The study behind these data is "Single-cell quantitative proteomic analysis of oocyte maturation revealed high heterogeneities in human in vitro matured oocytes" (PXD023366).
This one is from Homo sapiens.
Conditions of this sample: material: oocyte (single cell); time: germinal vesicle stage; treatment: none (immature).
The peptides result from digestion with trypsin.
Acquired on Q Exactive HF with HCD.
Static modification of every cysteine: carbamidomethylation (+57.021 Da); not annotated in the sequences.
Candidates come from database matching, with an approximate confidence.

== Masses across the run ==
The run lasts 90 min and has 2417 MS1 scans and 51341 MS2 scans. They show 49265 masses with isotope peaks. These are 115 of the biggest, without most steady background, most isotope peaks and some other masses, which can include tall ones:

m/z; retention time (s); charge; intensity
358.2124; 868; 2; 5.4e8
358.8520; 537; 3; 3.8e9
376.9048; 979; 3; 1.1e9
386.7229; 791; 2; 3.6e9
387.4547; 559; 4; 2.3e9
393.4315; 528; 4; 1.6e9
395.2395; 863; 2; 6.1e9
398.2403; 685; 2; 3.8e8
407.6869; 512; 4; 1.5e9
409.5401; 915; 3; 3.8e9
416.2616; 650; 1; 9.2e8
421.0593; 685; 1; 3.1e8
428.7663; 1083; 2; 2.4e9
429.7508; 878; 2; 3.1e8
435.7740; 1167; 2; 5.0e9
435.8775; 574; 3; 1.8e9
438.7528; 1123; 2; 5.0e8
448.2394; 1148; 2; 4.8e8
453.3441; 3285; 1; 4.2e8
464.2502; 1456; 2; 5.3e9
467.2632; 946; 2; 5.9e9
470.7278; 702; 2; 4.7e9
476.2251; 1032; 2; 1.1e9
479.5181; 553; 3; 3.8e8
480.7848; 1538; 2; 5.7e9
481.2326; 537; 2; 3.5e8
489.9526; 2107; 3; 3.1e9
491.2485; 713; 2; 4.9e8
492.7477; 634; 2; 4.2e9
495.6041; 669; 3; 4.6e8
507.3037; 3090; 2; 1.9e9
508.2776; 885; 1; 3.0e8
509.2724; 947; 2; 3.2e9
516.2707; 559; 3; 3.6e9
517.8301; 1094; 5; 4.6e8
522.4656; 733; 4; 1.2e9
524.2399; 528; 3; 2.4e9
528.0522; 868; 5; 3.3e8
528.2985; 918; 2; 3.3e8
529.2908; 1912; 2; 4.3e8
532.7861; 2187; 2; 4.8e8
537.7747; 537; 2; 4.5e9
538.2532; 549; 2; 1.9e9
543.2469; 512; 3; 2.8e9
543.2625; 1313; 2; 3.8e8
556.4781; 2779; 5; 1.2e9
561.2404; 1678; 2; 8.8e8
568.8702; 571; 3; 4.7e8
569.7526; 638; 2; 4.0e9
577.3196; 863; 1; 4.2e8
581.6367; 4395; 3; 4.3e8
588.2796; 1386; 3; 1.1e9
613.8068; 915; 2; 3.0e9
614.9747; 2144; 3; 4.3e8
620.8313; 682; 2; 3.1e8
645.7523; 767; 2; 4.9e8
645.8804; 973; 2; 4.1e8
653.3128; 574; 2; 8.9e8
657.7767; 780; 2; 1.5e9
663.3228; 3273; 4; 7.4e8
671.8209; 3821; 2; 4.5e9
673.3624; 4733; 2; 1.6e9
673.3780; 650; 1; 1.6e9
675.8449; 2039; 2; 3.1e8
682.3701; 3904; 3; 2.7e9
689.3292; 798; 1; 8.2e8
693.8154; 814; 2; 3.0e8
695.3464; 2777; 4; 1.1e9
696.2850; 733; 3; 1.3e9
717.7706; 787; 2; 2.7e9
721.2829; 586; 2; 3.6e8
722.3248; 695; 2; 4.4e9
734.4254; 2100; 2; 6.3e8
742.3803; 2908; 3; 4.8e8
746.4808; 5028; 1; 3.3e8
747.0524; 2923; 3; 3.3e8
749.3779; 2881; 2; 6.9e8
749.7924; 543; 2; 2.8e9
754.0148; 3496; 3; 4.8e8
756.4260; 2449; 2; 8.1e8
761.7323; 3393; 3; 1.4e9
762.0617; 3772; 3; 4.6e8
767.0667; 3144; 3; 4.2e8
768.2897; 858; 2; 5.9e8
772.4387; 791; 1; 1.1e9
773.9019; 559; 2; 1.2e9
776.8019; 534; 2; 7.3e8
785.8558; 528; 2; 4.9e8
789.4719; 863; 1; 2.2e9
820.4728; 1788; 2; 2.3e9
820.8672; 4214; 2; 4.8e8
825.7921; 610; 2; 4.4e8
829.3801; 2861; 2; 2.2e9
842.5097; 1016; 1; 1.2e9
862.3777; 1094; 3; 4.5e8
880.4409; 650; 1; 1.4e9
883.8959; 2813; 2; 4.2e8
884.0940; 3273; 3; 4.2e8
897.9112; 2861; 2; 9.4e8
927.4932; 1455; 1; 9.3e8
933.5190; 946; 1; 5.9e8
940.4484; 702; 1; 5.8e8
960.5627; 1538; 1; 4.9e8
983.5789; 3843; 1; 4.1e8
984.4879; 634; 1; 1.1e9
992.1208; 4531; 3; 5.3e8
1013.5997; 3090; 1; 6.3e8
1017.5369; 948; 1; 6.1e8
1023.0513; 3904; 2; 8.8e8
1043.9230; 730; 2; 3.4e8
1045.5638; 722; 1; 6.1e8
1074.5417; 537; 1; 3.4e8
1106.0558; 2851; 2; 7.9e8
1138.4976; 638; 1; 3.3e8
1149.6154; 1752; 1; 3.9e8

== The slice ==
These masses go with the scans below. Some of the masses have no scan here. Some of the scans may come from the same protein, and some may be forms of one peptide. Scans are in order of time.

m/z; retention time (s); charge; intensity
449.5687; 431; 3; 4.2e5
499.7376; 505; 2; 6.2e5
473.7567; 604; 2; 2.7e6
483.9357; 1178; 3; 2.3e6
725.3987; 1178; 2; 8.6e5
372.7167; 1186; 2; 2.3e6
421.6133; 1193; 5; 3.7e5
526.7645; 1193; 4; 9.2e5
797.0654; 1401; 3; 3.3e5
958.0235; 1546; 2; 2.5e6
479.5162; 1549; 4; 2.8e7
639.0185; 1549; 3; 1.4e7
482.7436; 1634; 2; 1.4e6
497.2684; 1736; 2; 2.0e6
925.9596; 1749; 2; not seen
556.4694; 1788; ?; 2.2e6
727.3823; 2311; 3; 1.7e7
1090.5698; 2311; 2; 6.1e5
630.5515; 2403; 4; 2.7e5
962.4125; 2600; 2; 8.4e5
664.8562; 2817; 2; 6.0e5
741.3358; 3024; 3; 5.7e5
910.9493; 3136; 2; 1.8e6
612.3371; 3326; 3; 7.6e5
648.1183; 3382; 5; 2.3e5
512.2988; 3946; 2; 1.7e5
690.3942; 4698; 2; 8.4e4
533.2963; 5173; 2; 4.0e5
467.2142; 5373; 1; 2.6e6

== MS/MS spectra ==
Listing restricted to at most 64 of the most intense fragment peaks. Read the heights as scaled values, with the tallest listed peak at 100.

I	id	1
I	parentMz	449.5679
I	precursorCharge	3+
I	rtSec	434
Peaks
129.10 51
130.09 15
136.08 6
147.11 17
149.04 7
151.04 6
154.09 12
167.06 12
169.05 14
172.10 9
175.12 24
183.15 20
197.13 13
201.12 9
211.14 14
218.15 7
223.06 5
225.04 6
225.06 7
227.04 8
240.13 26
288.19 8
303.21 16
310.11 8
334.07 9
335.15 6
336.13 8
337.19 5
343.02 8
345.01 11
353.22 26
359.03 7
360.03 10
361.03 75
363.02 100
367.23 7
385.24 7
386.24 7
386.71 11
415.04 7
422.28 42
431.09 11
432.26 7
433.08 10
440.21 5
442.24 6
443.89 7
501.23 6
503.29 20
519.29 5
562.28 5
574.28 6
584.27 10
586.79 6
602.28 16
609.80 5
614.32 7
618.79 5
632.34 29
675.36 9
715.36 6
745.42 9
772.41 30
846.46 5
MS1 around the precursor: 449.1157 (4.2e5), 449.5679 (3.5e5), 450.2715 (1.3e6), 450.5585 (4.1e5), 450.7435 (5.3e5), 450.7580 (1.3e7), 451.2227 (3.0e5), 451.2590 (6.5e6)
Candidate: KGGEETLEAEKR (99%)
Labelled peaks:
y(5) 632.34
y(1) 175.12
y(4) 503.29
y(2) 303.21
b(6) 602.28
b(6)-H2O 584.27
y(6) 745.42
y(5)-H2O 614.32
y(3) 432.26
precursor-NH3^3 443.89
b(7) 715.36
a(6) 574.28
b(5) 501.23
b(11)^2 586.79
y(7) 846.46
y(11)^2 609.80

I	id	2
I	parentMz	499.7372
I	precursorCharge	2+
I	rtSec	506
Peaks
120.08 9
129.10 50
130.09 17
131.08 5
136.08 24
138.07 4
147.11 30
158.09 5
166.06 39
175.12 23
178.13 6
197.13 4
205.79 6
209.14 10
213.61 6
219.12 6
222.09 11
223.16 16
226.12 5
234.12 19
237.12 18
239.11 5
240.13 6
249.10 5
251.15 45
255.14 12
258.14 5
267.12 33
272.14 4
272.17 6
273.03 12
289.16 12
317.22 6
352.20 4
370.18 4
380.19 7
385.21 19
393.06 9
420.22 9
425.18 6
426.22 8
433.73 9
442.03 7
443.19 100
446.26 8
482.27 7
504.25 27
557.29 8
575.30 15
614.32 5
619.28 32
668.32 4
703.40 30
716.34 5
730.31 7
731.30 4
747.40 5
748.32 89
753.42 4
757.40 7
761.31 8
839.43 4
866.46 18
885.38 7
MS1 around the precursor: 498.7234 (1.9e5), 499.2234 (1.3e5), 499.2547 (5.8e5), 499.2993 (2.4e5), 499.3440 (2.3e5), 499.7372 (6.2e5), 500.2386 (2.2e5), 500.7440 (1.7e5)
Candidate: IHEDSQNR (99%)
Labelled peaks:
y(7)^2 443.19
y(6) 748.32
b(2) 251.15
y(5) 619.28
y(4) 504.25
y(1) 175.12
a(2) 223.16
y(2) 289.16
y(7) 885.38
y(6)-H2O 730.31
b(3) 380.19
y(1)-NH3 158.09
y(6)-NH3 731.30
a(3) 352.20
y(2)-NH3 272.14

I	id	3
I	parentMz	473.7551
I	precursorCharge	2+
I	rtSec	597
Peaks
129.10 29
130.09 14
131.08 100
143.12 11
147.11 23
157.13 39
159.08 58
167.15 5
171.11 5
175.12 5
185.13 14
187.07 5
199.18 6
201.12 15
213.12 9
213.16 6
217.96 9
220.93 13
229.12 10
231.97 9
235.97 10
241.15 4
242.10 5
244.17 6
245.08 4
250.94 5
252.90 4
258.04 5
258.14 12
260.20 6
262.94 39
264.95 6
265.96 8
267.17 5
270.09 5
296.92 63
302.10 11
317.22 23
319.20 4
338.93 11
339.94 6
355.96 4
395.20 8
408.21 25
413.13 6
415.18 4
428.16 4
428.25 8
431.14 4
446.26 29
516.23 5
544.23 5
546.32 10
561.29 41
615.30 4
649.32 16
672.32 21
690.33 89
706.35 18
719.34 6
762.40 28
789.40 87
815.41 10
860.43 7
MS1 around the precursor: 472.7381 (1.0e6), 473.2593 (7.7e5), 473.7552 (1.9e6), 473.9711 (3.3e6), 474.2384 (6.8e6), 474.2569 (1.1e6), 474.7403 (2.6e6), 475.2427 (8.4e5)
Candidate: KEEERQK (65%); else something else (35%)
Labelled peaks:
y(1)-H2O 129.10
y(1) 147.11
b(5) 672.32
y(1)-NH3 130.09
b(2) 258.14
b(4) 516.23

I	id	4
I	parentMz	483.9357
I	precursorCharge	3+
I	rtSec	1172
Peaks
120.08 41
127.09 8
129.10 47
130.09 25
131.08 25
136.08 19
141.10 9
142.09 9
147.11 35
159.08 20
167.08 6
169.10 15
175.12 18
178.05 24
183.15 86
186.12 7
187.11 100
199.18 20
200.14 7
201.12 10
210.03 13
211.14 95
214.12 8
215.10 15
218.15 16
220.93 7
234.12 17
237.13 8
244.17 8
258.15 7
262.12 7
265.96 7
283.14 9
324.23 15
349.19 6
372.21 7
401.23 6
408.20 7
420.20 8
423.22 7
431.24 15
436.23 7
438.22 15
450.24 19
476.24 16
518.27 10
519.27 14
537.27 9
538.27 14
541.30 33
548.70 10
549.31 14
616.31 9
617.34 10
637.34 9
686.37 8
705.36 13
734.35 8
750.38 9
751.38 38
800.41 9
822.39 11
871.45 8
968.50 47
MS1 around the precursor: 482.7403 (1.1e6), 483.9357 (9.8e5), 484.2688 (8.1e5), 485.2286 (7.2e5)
Candidate: ASPLLPANHVTMAK (99%)
Labelled peaks:
y(1)-H2O 129.10
y(9) 968.50
y(1) 147.11
y(10)^2 541.30
a(2) 131.08
y(1)-NH3 130.09
b(2) 159.08
y(4) 450.24
y(2) 218.15
y(9)-NH3^2 476.24
y(12)^3 431.24
internal-PLL 324.23
internal-PANHV 519.27
y(5) 549.31
y(2)-NH3 201.12
internal-PAN 283.14
y(7) 800.41
internal-PANH 420.20
y(8) 871.45
y(6) 686.37
y(8)^2 436.23
y(2)-H2O 200.14
y(3) 349.19

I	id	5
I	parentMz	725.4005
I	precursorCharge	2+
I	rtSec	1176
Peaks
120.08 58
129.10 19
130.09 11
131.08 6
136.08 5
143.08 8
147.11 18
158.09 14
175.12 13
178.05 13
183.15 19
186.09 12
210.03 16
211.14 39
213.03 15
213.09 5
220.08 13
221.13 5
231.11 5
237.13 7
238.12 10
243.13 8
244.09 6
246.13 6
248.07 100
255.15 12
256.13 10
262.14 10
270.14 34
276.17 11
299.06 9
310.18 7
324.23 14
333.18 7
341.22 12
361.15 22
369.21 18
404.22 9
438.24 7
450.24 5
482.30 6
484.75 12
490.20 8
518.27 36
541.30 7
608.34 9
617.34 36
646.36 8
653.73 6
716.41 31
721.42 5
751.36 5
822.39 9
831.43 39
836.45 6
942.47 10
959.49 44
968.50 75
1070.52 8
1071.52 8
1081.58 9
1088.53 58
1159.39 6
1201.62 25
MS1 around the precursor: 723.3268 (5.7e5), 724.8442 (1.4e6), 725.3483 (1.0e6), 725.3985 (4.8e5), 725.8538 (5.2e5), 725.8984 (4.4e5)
The same neutral mass as scan 4, at another charge and at about the same time. Shared peaks include scan 4's y(1), y(4), y(9) and y(10)^2.
Candidate: ASPLLPANHVTMAK (90%)
Labelled peaks:
y(9) 968.50
y(1)-H2O 129.10
y(1) 147.11
b(4) 369.21
internal-PLL 324.23
y(9)^2 484.75
a(4) 341.22
y(1)-NH3 130.09
b(3)-H2O 238.12
b(3) 256.13
y(10) 1081.58
y(12)^2 646.36
y(10)^2 541.30
a(2) 131.08
b(5) 482.30
y(4) 450.24
Apparently also in the isolation window: SCIEQDVVNQTR [z=2] - y(1) 175.12, b(2) 248.07, y(2) 276.17, b(3) 361.15, b(4) 490.20, y(4) 518.27, y(5) 617.34, y(6) 716.41, y(7) 831.43, y(8) 959.49, y(9) 1088.53, y(10) 1201.62

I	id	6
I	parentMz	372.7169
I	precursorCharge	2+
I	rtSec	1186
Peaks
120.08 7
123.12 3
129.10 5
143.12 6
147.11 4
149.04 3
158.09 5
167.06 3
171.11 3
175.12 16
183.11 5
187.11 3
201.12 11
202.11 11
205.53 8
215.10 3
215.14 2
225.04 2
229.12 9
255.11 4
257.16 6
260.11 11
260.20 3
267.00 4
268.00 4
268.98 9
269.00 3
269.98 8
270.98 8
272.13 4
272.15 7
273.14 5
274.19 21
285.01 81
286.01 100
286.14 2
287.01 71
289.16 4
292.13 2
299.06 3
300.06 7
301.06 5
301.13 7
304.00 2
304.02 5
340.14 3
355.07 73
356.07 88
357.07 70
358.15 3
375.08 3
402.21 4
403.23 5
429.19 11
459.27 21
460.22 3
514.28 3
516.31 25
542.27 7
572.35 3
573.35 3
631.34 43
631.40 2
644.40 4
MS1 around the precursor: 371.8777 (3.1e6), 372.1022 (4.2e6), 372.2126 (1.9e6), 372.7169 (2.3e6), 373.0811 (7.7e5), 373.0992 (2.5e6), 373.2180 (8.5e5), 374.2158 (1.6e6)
Candidate: LDGQALK (35%); else something else (65%)
Labelled peaks:
y(6) 631.34
y(5) 516.31
a(2) 201.12
b(2) 229.12
y(1)-H2O 129.10
y(1) 147.11
y(2) 260.20
b(3) 286.14

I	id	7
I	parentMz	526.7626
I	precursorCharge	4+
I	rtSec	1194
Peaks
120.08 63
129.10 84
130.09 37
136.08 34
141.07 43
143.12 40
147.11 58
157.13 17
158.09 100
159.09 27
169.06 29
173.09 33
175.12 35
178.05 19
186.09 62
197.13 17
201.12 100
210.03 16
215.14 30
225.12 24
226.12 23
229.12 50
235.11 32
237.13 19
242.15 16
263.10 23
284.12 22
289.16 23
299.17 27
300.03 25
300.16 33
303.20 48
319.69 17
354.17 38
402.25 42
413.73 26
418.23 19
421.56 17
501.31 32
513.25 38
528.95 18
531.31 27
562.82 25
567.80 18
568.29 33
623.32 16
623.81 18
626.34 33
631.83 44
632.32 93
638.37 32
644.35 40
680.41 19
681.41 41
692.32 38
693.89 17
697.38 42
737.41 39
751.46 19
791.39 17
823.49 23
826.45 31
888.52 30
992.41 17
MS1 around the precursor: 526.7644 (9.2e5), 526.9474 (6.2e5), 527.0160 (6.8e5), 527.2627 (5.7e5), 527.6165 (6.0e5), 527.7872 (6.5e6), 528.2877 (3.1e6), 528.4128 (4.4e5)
Candidate: EGSDGGQSVYHVHLHVLGGR (99%)
Labelled peaks:
y(1)-NH3 158.09
y(4) 402.25
y(11)^2 644.35
y(13)^2 737.41
y(1) 175.12
immonium Y 136.08
y(5) 501.31
y(6) 638.37
y(8) 888.52
b(2)-H2O 169.06
y(10)^2 562.82
y(3) 289.16
y(7) 751.46
y(12)^2 693.89
y(6)^2 319.69

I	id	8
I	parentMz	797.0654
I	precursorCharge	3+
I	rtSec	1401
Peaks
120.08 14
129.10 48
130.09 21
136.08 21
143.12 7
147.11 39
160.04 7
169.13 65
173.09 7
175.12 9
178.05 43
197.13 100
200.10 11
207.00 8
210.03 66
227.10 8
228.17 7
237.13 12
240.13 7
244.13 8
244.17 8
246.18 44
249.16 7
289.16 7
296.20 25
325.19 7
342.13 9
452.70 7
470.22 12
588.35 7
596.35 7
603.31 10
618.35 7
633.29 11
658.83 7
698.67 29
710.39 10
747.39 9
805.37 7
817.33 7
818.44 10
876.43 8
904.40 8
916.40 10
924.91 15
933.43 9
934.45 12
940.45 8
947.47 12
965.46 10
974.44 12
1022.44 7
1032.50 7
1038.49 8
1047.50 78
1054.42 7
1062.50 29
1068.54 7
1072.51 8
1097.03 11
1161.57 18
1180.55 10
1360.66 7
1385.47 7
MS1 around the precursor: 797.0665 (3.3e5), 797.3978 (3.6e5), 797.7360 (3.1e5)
Candidate: VPVPEDKYTAQVDAEEKEDVK (99%)
Labelled peaks:
b(2) 197.13
y(18)^2 1047.50
a(2) 169.13
y(1)-H2O 129.10
y(2) 246.18
y(1) 147.11
y(9) 1062.50
y(18)^3 698.67
b(3) 296.20
immonium Y 136.08
y(1)-NH3 130.09
y(10) 1161.57
y(8) 947.47
y(16)^2 934.45
internal-PEDK 470.22
internal-AQ 200.10
internal-PEDKY 633.29
y(19)^2 1097.03
internal-PED 342.13
y(6) 747.39
y(18)-H2O^2 1038.49
b(19)^2 1072.51
internal-DK 244.13
internal-PE 227.10
y(7) 876.43
y(5) 618.35
y(12) 1360.66
internal-TA 173.09
y(2)-H2O 228.17

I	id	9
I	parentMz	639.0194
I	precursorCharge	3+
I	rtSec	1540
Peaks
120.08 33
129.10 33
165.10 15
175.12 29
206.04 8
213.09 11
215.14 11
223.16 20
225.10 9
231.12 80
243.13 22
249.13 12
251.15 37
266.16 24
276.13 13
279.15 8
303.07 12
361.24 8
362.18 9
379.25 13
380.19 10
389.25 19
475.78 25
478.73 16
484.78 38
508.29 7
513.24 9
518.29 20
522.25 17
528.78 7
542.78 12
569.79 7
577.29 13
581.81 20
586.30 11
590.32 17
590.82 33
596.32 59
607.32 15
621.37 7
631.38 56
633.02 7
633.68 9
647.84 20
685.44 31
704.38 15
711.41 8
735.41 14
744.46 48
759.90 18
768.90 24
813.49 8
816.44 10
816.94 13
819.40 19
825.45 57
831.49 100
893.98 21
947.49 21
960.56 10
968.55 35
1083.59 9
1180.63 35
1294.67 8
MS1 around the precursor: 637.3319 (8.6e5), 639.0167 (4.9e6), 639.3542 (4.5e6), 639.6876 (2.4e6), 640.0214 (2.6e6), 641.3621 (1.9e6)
Candidate: KHLEINPDHSIIETLR (99%)
Labelled peaks:
y(7) 831.49
y(15)^3 596.32
y(14)^2 825.45
y(5) 631.38
y(6) 744.46
y(8)^2 484.78
internal-HL 251.15
y(10) 1180.63
y(8) 968.55
y(10)^2 590.82
y(1) 175.12
y(8)-H2O^2 475.78
b(2) 266.16
y(13)^2 768.90
internal-LE 243.13
y(15)^2 893.98
b(8) 947.49
y(10)-H2O^2 581.81
y(11)^2 647.84
internal-HL-CO 223.16
y(4) 518.29
y(3) 389.25
y(13)-H2O^2 759.90
y(12)^2 704.38
b(6) 735.41
b(10)-H2O^2 577.29
b(3) 379.25
y(14)-NH3^2 816.94
b(2)-NH3 249.13
b(9)^2 542.78
internal-PD 213.09
b(10)^2 586.30
internal-TL 215.14
y(14)-H2O^2 816.44
internal-HLE 380.19
internal-HS 225.10
y(9) 1083.59
internal-HLE-H2O 362.18
b(3)-H2O 361.24
y(11) 1294.67
y(7)-H2O 813.49
b(5) 621.37
precursor-H2O^3 633.02
b(4) 508.29

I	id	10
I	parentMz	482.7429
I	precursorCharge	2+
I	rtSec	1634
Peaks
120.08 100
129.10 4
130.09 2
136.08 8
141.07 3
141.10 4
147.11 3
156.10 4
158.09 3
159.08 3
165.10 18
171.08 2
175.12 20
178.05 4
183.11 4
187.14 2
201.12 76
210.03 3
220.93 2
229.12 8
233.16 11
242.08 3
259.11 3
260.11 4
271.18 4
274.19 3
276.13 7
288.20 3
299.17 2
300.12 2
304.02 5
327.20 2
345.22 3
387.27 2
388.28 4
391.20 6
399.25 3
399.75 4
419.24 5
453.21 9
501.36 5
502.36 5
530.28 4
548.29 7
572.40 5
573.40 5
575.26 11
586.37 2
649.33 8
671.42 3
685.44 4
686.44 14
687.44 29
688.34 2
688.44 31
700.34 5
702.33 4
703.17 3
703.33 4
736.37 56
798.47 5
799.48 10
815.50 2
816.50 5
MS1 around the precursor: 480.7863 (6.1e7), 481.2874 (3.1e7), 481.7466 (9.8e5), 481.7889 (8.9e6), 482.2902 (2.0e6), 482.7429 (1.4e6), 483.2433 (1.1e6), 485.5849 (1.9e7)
Candidate: DISTEMIR (99%)
Labelled peaks:
a(2) 201.12
y(6) 736.37
y(1) 175.12
b(2) 229.12
y(5) 649.33
y(4) 548.29
y(3) 419.24
y(4)-H2O 530.28
y(2)-NH3 271.18
y(1)-NH3 158.09
y(2) 288.20

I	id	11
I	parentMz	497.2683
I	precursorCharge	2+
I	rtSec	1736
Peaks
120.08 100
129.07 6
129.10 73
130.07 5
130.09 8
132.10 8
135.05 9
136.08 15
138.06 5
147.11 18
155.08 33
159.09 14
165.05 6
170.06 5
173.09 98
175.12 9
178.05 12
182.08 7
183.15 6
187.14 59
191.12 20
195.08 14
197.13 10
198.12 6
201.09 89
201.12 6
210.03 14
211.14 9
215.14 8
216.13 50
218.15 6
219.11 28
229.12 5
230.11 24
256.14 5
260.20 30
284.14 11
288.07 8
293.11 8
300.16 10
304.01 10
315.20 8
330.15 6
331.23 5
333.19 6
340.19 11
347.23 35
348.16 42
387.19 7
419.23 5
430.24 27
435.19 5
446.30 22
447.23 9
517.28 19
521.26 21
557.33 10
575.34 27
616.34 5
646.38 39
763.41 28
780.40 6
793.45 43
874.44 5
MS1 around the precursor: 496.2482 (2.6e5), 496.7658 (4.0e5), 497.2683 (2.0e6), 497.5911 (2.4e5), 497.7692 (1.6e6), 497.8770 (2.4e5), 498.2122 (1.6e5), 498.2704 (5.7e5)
Candidate: TQFVSPWK as its M+1 isotope (90%); else AFELSADLK (5%)
Labelled peaks, taking the likeliest candidate:
immonium F 120.08
y(1)-H2O 129.10
y(6) 763.41
y(3) 430.24
b(2) 230.11
y(4) 517.28
y(1) 147.11
immonium W 159.09
y(1)-NH3 130.09
y(2) 333.19
y(5) 616.34
y(7)-NH3 874.44

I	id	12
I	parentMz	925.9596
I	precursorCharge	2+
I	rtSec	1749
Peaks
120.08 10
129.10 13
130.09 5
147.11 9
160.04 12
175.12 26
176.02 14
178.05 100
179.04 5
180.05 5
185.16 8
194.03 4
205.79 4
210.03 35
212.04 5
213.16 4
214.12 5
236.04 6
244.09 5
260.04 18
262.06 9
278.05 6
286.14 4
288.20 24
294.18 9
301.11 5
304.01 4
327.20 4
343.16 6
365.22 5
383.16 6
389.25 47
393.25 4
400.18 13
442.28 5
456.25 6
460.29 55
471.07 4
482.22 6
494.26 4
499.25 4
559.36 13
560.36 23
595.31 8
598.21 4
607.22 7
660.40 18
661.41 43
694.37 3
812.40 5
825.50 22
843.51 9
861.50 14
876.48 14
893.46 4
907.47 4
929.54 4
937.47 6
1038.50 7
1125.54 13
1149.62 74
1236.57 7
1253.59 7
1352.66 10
Candidate: VNGEVVQSGNTNQMVFK (90%)
Labelled peaks:
y(10) 1125.54
b(4) 400.18
y(1)-H2O 129.10
y(12) 1352.66
immonium F 120.08
y(1) 147.11
y(2) 294.18
y(9) 1038.50
y(11)-NH3 1236.57
y(11) 1253.59
b(4)-NH3 383.16
b(5)-NH3 482.22
b(2) 214.12
y(1)-NH3 130.09
y(3) 393.25
b(5) 499.25

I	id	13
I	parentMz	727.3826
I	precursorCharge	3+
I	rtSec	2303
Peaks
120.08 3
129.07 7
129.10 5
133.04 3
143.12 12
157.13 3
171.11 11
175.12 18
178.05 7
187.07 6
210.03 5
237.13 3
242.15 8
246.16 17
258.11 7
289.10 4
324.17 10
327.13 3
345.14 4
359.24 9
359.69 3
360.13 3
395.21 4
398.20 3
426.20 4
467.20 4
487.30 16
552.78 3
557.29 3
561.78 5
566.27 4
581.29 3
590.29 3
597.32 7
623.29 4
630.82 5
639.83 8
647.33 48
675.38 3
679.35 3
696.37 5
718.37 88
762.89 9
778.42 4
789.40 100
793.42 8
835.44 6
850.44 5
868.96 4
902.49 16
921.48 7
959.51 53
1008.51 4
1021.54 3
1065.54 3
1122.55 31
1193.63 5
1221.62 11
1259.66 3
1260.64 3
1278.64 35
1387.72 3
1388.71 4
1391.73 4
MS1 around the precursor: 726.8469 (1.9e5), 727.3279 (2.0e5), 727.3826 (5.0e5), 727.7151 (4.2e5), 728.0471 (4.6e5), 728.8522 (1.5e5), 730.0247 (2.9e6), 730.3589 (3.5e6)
Candidate: AGESVLVHGASGGVGLAACQIAR (99%)
Labelled peaks:
y(7) 789.40
y(6) 718.37
y(9) 959.51
y(5) 647.33
b(15) 1278.64
b(13) 1122.55
y(1) 175.12
y(2) 246.16
y(4) 487.30
y(8) 902.49
internal-GL-CO 143.12
b(14) 1221.62
internal-GL 171.11
y(5)^2 324.17
y(3) 359.24
y(16)^2 762.89
internal-QI 242.15
b(15)^2 639.83
b(8) 793.42
b(10) 921.48
b(3) 258.11
b(2) 129.07
internal-GE 187.07
b(15)-H2O^2 630.82
b(9) 850.44
b(16)^2 696.37
a(14) 1193.63
b(13)^2 561.78
b(11) 1008.51
b(16) 1391.73
y(7)^2 395.21
b(5)-H2O 426.20
internal-CQ 289.10
y(18)^2 868.96
b(4) 345.14
y(15) iso1 1388.71
y(6)^2 359.69
b(6) 557.29
b(12) 1065.54
y(15) 1387.72
b(4)-H2O 327.13
immonium C(cam) 133.04
b(15)-H2O 1260.64
y(13) 1259.66
b(13)-H2O^2 552.78
internal-ACQ 360.13
internal-VH 237.13

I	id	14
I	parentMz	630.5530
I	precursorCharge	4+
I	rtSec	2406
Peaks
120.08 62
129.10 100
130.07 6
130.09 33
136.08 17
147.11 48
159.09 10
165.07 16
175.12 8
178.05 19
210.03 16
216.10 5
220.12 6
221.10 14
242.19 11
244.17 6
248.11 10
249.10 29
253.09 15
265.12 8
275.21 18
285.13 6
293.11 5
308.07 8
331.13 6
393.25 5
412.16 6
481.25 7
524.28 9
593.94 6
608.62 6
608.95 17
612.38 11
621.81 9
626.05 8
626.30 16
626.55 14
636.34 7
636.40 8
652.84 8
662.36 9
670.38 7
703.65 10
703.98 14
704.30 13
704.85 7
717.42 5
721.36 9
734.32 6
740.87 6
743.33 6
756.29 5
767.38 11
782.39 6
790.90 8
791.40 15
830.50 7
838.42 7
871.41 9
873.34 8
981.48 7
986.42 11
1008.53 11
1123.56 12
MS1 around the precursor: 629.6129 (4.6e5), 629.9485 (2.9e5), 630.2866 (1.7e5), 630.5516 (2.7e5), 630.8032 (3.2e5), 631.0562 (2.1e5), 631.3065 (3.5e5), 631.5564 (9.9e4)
Candidate: QHYESGAASFHSLSLHMQDFVK (90%)
Labelled peaks:
y(1)-H2O 129.10
immonium F 120.08
y(1) 147.11
y(1)-NH3 130.09
b(2)-NH3 249.10
immonium Y 136.08
precursor-NH3^4 626.30
precursor-NH3^4 iso1 626.55
y(6) 767.38
b(2)-H2O 248.11
y(12)^2 721.36
y(11)^2 652.84
precursor-H2O^4 626.05
y(12)^3 481.25
y(18)^2 981.48
y(14)^2 838.42
y(5) 636.34
b(3)-NH3 412.16
b(7)-NH3 756.29
internal-SGA 216.10
y(3) 393.25

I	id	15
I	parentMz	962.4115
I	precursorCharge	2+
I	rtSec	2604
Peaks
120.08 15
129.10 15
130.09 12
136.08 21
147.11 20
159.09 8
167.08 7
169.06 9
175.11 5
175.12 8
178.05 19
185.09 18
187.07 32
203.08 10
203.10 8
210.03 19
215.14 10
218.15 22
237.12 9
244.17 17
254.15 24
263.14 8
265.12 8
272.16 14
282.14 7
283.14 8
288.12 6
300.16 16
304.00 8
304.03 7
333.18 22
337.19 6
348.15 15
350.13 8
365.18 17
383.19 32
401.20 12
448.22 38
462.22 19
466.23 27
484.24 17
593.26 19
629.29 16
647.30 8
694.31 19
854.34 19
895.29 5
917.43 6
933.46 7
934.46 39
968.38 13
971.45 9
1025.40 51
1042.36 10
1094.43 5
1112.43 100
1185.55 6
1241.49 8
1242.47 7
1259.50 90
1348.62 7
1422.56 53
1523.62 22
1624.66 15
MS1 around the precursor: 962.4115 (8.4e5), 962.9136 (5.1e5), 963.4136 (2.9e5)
Candidate: EGITTYFSGNCTMEDAK (99%)
Labelled peaks:
y(10) 1112.43
y(11) 1259.50
y(12) 1422.56
y(9) 1025.40
b(2) 187.07
b(4)-H2O 383.19
y(13) 1523.62
y(2) 218.15
y(3) 333.18
immonium Y 136.08
y(1) 147.11
y(5) 593.26
y(7) 854.34
y(6) 694.31
y(4) 462.22
internal-TT-H2O 185.09
b(5)-H2O 484.24
b(3) 300.16
immonium F 120.08
y(1)-H2O 129.10
y(14) 1624.66
a(3) 272.16
y(8) 968.38
y(1)-NH3 130.09
b(4) 401.20
internal-IT 215.14
b(2)-H2O 169.06
internal-TY-CO 237.12
internal-TY 265.12
y(11)-H2O 1241.49
b(6)-H2O 647.30
internal-TT 203.10
y(11)-NH3 1242.47
b(3)-H2O 282.14
internal-TT-CO 175.11
y(10)-H2O 1094.43

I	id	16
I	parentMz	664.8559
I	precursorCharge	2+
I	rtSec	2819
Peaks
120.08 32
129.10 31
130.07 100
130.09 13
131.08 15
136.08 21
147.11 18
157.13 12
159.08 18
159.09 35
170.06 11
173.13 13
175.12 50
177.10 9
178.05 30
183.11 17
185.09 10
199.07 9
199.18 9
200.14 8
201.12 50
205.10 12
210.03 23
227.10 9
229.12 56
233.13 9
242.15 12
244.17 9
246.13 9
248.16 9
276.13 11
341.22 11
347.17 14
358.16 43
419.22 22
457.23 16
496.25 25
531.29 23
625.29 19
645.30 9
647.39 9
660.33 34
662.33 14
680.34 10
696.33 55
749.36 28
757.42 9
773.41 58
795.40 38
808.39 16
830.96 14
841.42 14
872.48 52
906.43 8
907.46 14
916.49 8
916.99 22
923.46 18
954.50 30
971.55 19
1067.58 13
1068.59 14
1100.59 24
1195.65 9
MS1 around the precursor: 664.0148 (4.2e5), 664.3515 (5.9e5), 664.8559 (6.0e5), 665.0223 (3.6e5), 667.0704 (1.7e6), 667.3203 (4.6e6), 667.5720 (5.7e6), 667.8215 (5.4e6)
Candidate: VEEVVLEAIGDR (99%)
Labelled peaks:
y(7) 773.41
b(2) 229.12
y(8) 872.48
y(1) 175.12
a(2) 201.12
b(3) 358.16
y(6) 660.33
y(10) 1100.59
y(5) 531.29
y(9) 971.55
b(4) 457.23
y(3) 347.17
internal-AIG 242.15

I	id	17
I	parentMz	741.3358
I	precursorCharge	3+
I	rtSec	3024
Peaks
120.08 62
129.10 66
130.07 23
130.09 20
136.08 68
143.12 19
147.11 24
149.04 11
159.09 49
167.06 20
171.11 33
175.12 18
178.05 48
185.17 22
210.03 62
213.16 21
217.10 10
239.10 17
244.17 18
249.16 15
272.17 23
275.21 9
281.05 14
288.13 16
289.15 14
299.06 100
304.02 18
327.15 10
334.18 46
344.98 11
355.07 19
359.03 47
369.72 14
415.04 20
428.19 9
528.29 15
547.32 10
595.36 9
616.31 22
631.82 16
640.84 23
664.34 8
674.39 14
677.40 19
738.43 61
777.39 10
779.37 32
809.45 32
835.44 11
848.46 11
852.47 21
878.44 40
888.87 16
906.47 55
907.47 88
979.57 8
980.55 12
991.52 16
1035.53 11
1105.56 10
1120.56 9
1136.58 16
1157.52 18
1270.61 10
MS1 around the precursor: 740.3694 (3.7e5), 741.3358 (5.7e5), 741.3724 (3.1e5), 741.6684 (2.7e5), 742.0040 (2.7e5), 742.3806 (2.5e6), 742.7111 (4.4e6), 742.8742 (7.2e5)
Candidate: VAYIPDEMAAQQNPLQQPR with an iron(III) ion in place of three protons (+52.911 Da) (unlocalised) (40%); else something else (60%)
Labelled peaks:
immonium Y 136.08
y(6) 738.43
b(3) 334.18
b(2) 171.11
y(2) 272.17
y(7) 852.47
a(2) 143.12
y(1) 175.12
y(4) 528.29
y(6)^2 369.72
y(7)-NH3 835.44

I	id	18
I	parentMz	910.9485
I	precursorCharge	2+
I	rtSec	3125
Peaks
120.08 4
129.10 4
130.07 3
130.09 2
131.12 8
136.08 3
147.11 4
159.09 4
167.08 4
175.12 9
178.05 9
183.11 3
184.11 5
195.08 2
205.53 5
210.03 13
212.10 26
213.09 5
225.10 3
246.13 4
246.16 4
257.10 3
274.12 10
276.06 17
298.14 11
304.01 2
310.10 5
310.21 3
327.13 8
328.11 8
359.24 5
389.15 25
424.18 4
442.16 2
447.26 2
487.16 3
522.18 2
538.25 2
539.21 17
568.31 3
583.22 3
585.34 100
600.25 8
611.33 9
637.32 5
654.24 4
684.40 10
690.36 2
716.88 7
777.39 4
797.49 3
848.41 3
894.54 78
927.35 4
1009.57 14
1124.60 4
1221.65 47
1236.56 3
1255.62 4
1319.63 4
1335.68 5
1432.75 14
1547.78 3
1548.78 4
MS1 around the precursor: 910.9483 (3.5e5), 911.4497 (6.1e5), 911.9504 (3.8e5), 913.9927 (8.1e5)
Candidate: LCDPNPDDPLVPEIAR (99%)
Labelled peaks:
y(5) 585.34
y(8) 894.54
y(11) 1221.65
internal-PN 212.10
b(3) 389.15
internal-PNPDD 539.21
internal-CD 276.06
y(9) 1009.57
y(13) 1432.75
b(2) 274.12
y(6) 684.40
y(11)^2 611.33
y(1) 175.12
internal-PDD 328.11
b(5) 600.25
internal-DPN 327.13
y(13)^2 716.88
y(3) 359.24
internal-PN-CO 184.11
internal-DP 213.09
internal-PDDPLV 637.32
y(12) 1335.68
y(2) 246.16
b(8) 927.35
y(10) 1124.60
y(14) iso1 1548.78
internal-DPNP 424.18
a(2) 246.13
b(11) 1236.56
y(14) 1547.78
y(5)-NH3 568.31
b(5)-NH3 583.22
internal-CDPN 487.16
y(7) 797.49
internal-PLV 310.21
internal-PDDPL 538.25
internal-NPDD 442.16

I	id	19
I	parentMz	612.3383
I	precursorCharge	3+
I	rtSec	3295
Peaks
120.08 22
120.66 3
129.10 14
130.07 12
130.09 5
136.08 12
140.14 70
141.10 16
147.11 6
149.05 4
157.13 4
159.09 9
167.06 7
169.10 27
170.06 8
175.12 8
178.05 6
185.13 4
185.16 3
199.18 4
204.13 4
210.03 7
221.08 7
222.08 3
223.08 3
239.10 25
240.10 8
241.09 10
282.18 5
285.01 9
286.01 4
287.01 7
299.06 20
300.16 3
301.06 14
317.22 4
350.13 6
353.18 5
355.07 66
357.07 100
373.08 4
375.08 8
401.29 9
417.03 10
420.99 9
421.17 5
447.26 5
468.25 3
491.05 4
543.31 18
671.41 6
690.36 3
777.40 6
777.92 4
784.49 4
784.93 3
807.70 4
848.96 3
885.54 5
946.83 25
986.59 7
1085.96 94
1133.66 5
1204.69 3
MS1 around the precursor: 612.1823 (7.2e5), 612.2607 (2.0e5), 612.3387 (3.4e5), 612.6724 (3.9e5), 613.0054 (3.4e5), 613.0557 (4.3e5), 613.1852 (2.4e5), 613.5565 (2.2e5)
Candidate: PAIADYAFTTLKPELGK (99%)
Labelled peaks:
b(2) 169.10
immonium F 120.08
y(5) 543.31
a(2) 141.10
y(1)-H2O 129.10
immonium Y 136.08
y(9) 986.59
y(1) 147.11
y(6) 671.41
y(10) 1133.66
y(8) 885.54
b(3) 282.18
y(1)-NH3 130.09
y(3) 317.22
y(2) 204.13
y(7) 784.49
b(5) 468.25
y(11) 1204.69

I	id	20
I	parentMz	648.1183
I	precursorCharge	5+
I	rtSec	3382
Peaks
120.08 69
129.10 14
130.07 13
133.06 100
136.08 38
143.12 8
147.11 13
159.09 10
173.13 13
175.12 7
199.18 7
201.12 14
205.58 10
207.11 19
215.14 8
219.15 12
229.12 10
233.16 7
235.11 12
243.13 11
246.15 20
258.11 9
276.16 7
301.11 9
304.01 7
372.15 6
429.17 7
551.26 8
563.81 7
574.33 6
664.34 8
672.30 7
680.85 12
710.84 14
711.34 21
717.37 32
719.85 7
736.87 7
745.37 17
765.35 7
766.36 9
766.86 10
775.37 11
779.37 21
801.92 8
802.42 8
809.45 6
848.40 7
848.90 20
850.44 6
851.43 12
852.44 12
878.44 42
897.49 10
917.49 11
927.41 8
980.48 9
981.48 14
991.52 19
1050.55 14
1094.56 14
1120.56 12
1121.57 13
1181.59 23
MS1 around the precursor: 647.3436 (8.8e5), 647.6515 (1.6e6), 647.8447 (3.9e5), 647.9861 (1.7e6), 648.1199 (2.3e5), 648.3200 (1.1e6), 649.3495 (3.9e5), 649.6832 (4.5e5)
Candidate: AYAANSHQGQMLAQYIESFTQGSIEAHKR (90%)
Labelled peaks:
immonium F 120.08
immonium Y 136.08
a(2) 207.11
y(13)^2 745.37
y(12)^2 680.85
b(2) 235.11
y(8) 897.49
y(14)^2 iso1 802.42
y(14)^2 801.92
y(1) 175.12
y(10)^2 563.81

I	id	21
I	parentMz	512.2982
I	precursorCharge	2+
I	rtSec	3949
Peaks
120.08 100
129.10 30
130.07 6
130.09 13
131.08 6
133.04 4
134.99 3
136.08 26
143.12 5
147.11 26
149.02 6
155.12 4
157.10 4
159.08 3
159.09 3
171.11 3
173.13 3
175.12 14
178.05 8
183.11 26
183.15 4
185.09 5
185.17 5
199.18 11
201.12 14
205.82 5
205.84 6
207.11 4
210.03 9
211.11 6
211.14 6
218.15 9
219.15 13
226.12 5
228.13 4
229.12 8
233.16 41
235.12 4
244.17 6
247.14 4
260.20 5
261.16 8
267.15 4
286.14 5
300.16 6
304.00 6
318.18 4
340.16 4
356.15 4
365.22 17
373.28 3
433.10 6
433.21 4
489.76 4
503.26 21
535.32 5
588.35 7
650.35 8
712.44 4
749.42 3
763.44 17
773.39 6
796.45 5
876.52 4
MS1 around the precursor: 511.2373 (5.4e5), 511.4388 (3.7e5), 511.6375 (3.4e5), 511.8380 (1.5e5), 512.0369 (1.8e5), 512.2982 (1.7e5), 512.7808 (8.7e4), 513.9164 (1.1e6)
Candidate: FLLDAVFAK (99%)
Labelled peaks:
immonium F 120.08
a(2) 233.16
y(1)-H2O 129.10
y(1) 147.11
y(7) 763.44
y(3) 365.22
y(2)-NH3 201.12
internal-VF-CO 219.15
y(1)-NH3 130.09
y(2) 218.15
y(6) 650.35
b(2) 261.16
internal-LD 229.12
internal-LDA 300.16
internal-DAV 286.14
y(5) 535.32
internal-AV-CO 143.12
internal-VF 247.14
internal-DAVF 433.21
y(8) 876.52
internal-AVF 318.18
internal-AV 171.11

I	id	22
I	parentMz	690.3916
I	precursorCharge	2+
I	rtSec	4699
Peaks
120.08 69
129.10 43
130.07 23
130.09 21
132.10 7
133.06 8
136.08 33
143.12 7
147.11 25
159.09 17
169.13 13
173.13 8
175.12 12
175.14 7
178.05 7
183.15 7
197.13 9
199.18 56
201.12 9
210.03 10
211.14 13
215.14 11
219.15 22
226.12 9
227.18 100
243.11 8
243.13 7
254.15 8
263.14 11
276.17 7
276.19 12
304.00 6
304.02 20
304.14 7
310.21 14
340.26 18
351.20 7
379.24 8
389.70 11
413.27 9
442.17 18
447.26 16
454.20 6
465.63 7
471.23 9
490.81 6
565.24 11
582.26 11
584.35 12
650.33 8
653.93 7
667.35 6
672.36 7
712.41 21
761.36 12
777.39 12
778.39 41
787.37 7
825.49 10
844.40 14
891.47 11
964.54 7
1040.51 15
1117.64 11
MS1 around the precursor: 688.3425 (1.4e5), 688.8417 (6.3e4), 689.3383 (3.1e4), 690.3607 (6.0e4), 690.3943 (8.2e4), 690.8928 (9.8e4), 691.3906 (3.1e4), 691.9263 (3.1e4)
Candidate: LILPVGPAGGNQML (80%); else something else (20%)
Labelled peaks:
b(2) 227.18
a(2) 199.18
b(3) 340.26
y(11) 1040.51
y(9) 844.40
internal-LPV 310.21
y(2) 263.14
b(12) 1117.64
internal-GPA 226.12
internal-PVG 254.15
y(8) 787.37
y(1) 132.10
internal-PVGP 351.20

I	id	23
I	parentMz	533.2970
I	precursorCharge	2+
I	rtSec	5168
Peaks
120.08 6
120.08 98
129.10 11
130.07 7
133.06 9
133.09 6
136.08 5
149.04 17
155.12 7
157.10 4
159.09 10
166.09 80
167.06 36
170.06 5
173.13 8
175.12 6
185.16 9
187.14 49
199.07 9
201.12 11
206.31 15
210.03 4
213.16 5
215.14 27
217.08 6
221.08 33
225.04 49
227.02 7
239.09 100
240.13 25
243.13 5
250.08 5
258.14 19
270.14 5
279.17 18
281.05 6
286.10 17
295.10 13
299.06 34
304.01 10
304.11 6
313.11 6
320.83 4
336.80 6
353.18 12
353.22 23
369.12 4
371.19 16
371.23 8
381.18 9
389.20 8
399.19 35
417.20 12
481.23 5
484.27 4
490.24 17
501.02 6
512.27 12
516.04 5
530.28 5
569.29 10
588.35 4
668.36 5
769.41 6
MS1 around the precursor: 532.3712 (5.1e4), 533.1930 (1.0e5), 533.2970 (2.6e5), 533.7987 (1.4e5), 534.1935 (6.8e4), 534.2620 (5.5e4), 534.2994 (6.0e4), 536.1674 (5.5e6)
Candidate: ESSIIGVTLF (99%)
Labelled peaks:
immonium F 120.08
y(1) 166.09
b(4)-H2O 399.19
internal-GVT-H2O 240.13
internal-GVT 258.14
y(2) 279.17
b(3)-H2O 286.10
b(4) 417.20
b(5)-H2O 512.27
b(6)-H2O 569.29
b(2)-H2O 199.07
a(4) 389.20
internal-SIIG 371.23
b(3) 304.11
b(2) 217.08
b(8)-H2O 769.41
b(7)-H2O 668.36
b(5) 530.28

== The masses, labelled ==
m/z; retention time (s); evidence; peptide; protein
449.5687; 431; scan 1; KGGEETLEAEKR; PALM3
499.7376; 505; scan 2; IHEDSQNR; HSP90AA1
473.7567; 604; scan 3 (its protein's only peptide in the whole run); KEEERQK (uncertain); ESPN, if the peptide is right (rests on one peptide)
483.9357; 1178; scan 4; ASPLLPANHVTMAK; IARS2
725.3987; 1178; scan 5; ASPLLPANHVTMAK; IARS2
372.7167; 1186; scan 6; LDGQALK (only a guess); OBSCN (or a close relative), if the peptide is right
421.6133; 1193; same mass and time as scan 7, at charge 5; EGSDGGQSVYHVHLHVLGGR; HINT1
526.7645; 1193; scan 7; EGSDGGQSVYHVHLHVLGGR; HINT1
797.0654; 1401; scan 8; VPVPEDKYTAQVDAEEKEDVK; ATP5PD
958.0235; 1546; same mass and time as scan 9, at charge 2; KHLEINPDHSIIETLR; HSP90AA1
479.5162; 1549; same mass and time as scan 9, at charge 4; KHLEINPDHSIIETLR; HSP90AA1
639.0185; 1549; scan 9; KHLEINPDHSIIETLR; HSP90AA1
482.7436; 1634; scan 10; DISTEMIR; DLGAP5
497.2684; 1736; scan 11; TQFVSPWK as its M+1 isotope; -
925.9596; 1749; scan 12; VNGEVVQSGNTNQMVFK; FAHD2A
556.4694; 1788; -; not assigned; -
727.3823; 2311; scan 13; AGESVLVHGASGGVGLAACQIAR; CRYZ
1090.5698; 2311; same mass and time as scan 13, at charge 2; AGESVLVHGASGGVGLAACQIAR; CRYZ
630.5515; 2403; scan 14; QHYESGAASFHSLSLHMQDFVK; PCYOX1L
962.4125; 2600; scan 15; EGITTYFSGNCTMEDAK; DPP3
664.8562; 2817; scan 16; VEEVVLEAIGDR; PALM3
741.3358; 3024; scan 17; VAYIPDEMAAQQNPLQQPR with an iron(III) ion in place of three protons (+52.911 Da); the site is not settled (only a guess); IGF2BP3, if the peptide is right
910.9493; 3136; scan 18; LCDPNPDDPLVPEIAR; UBE2D2 (or a close relative)
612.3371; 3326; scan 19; PAIADYAFTTLKPELGK; GTPBP10
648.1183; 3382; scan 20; AYAANSHQGQMLAQYIESFTQGSIEAHKR; DPP3
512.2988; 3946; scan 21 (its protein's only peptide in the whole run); FLLDAVFAK; USP47 (rests on one peptide)
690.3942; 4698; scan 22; LILPVGPAGGNQML (uncertain); PCMT1, if the peptide is right
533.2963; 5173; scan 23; ESSIIGVTLF; CRYZ
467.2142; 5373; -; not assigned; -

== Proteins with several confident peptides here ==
- Scans 1 and 16: 2 peptides of Paralemmin-3 (PALM3, A6NDB9). These scans cover residues 244-255 and 509-520 of its 673 residues.
- Scans 2 and 9: 2 peptides of Heat shock protein HSP 90-alpha (HSP90AA1, P07900). These scans cover residues 449-456 and 632-647 of its 732 residues.
- Scans 13 and 23: 2 peptides of Quinone oxidoreductase (CRYZ, Q08257). These scans cover residues 148-170 and 263-272 of its 329 residues.
- Scans 15 and 20: 2 peptides of Dipeptidyl peptidase 3 (DPP3, Q9NY33). These scans cover residues 166-182 and 267-295 of its 737 residues.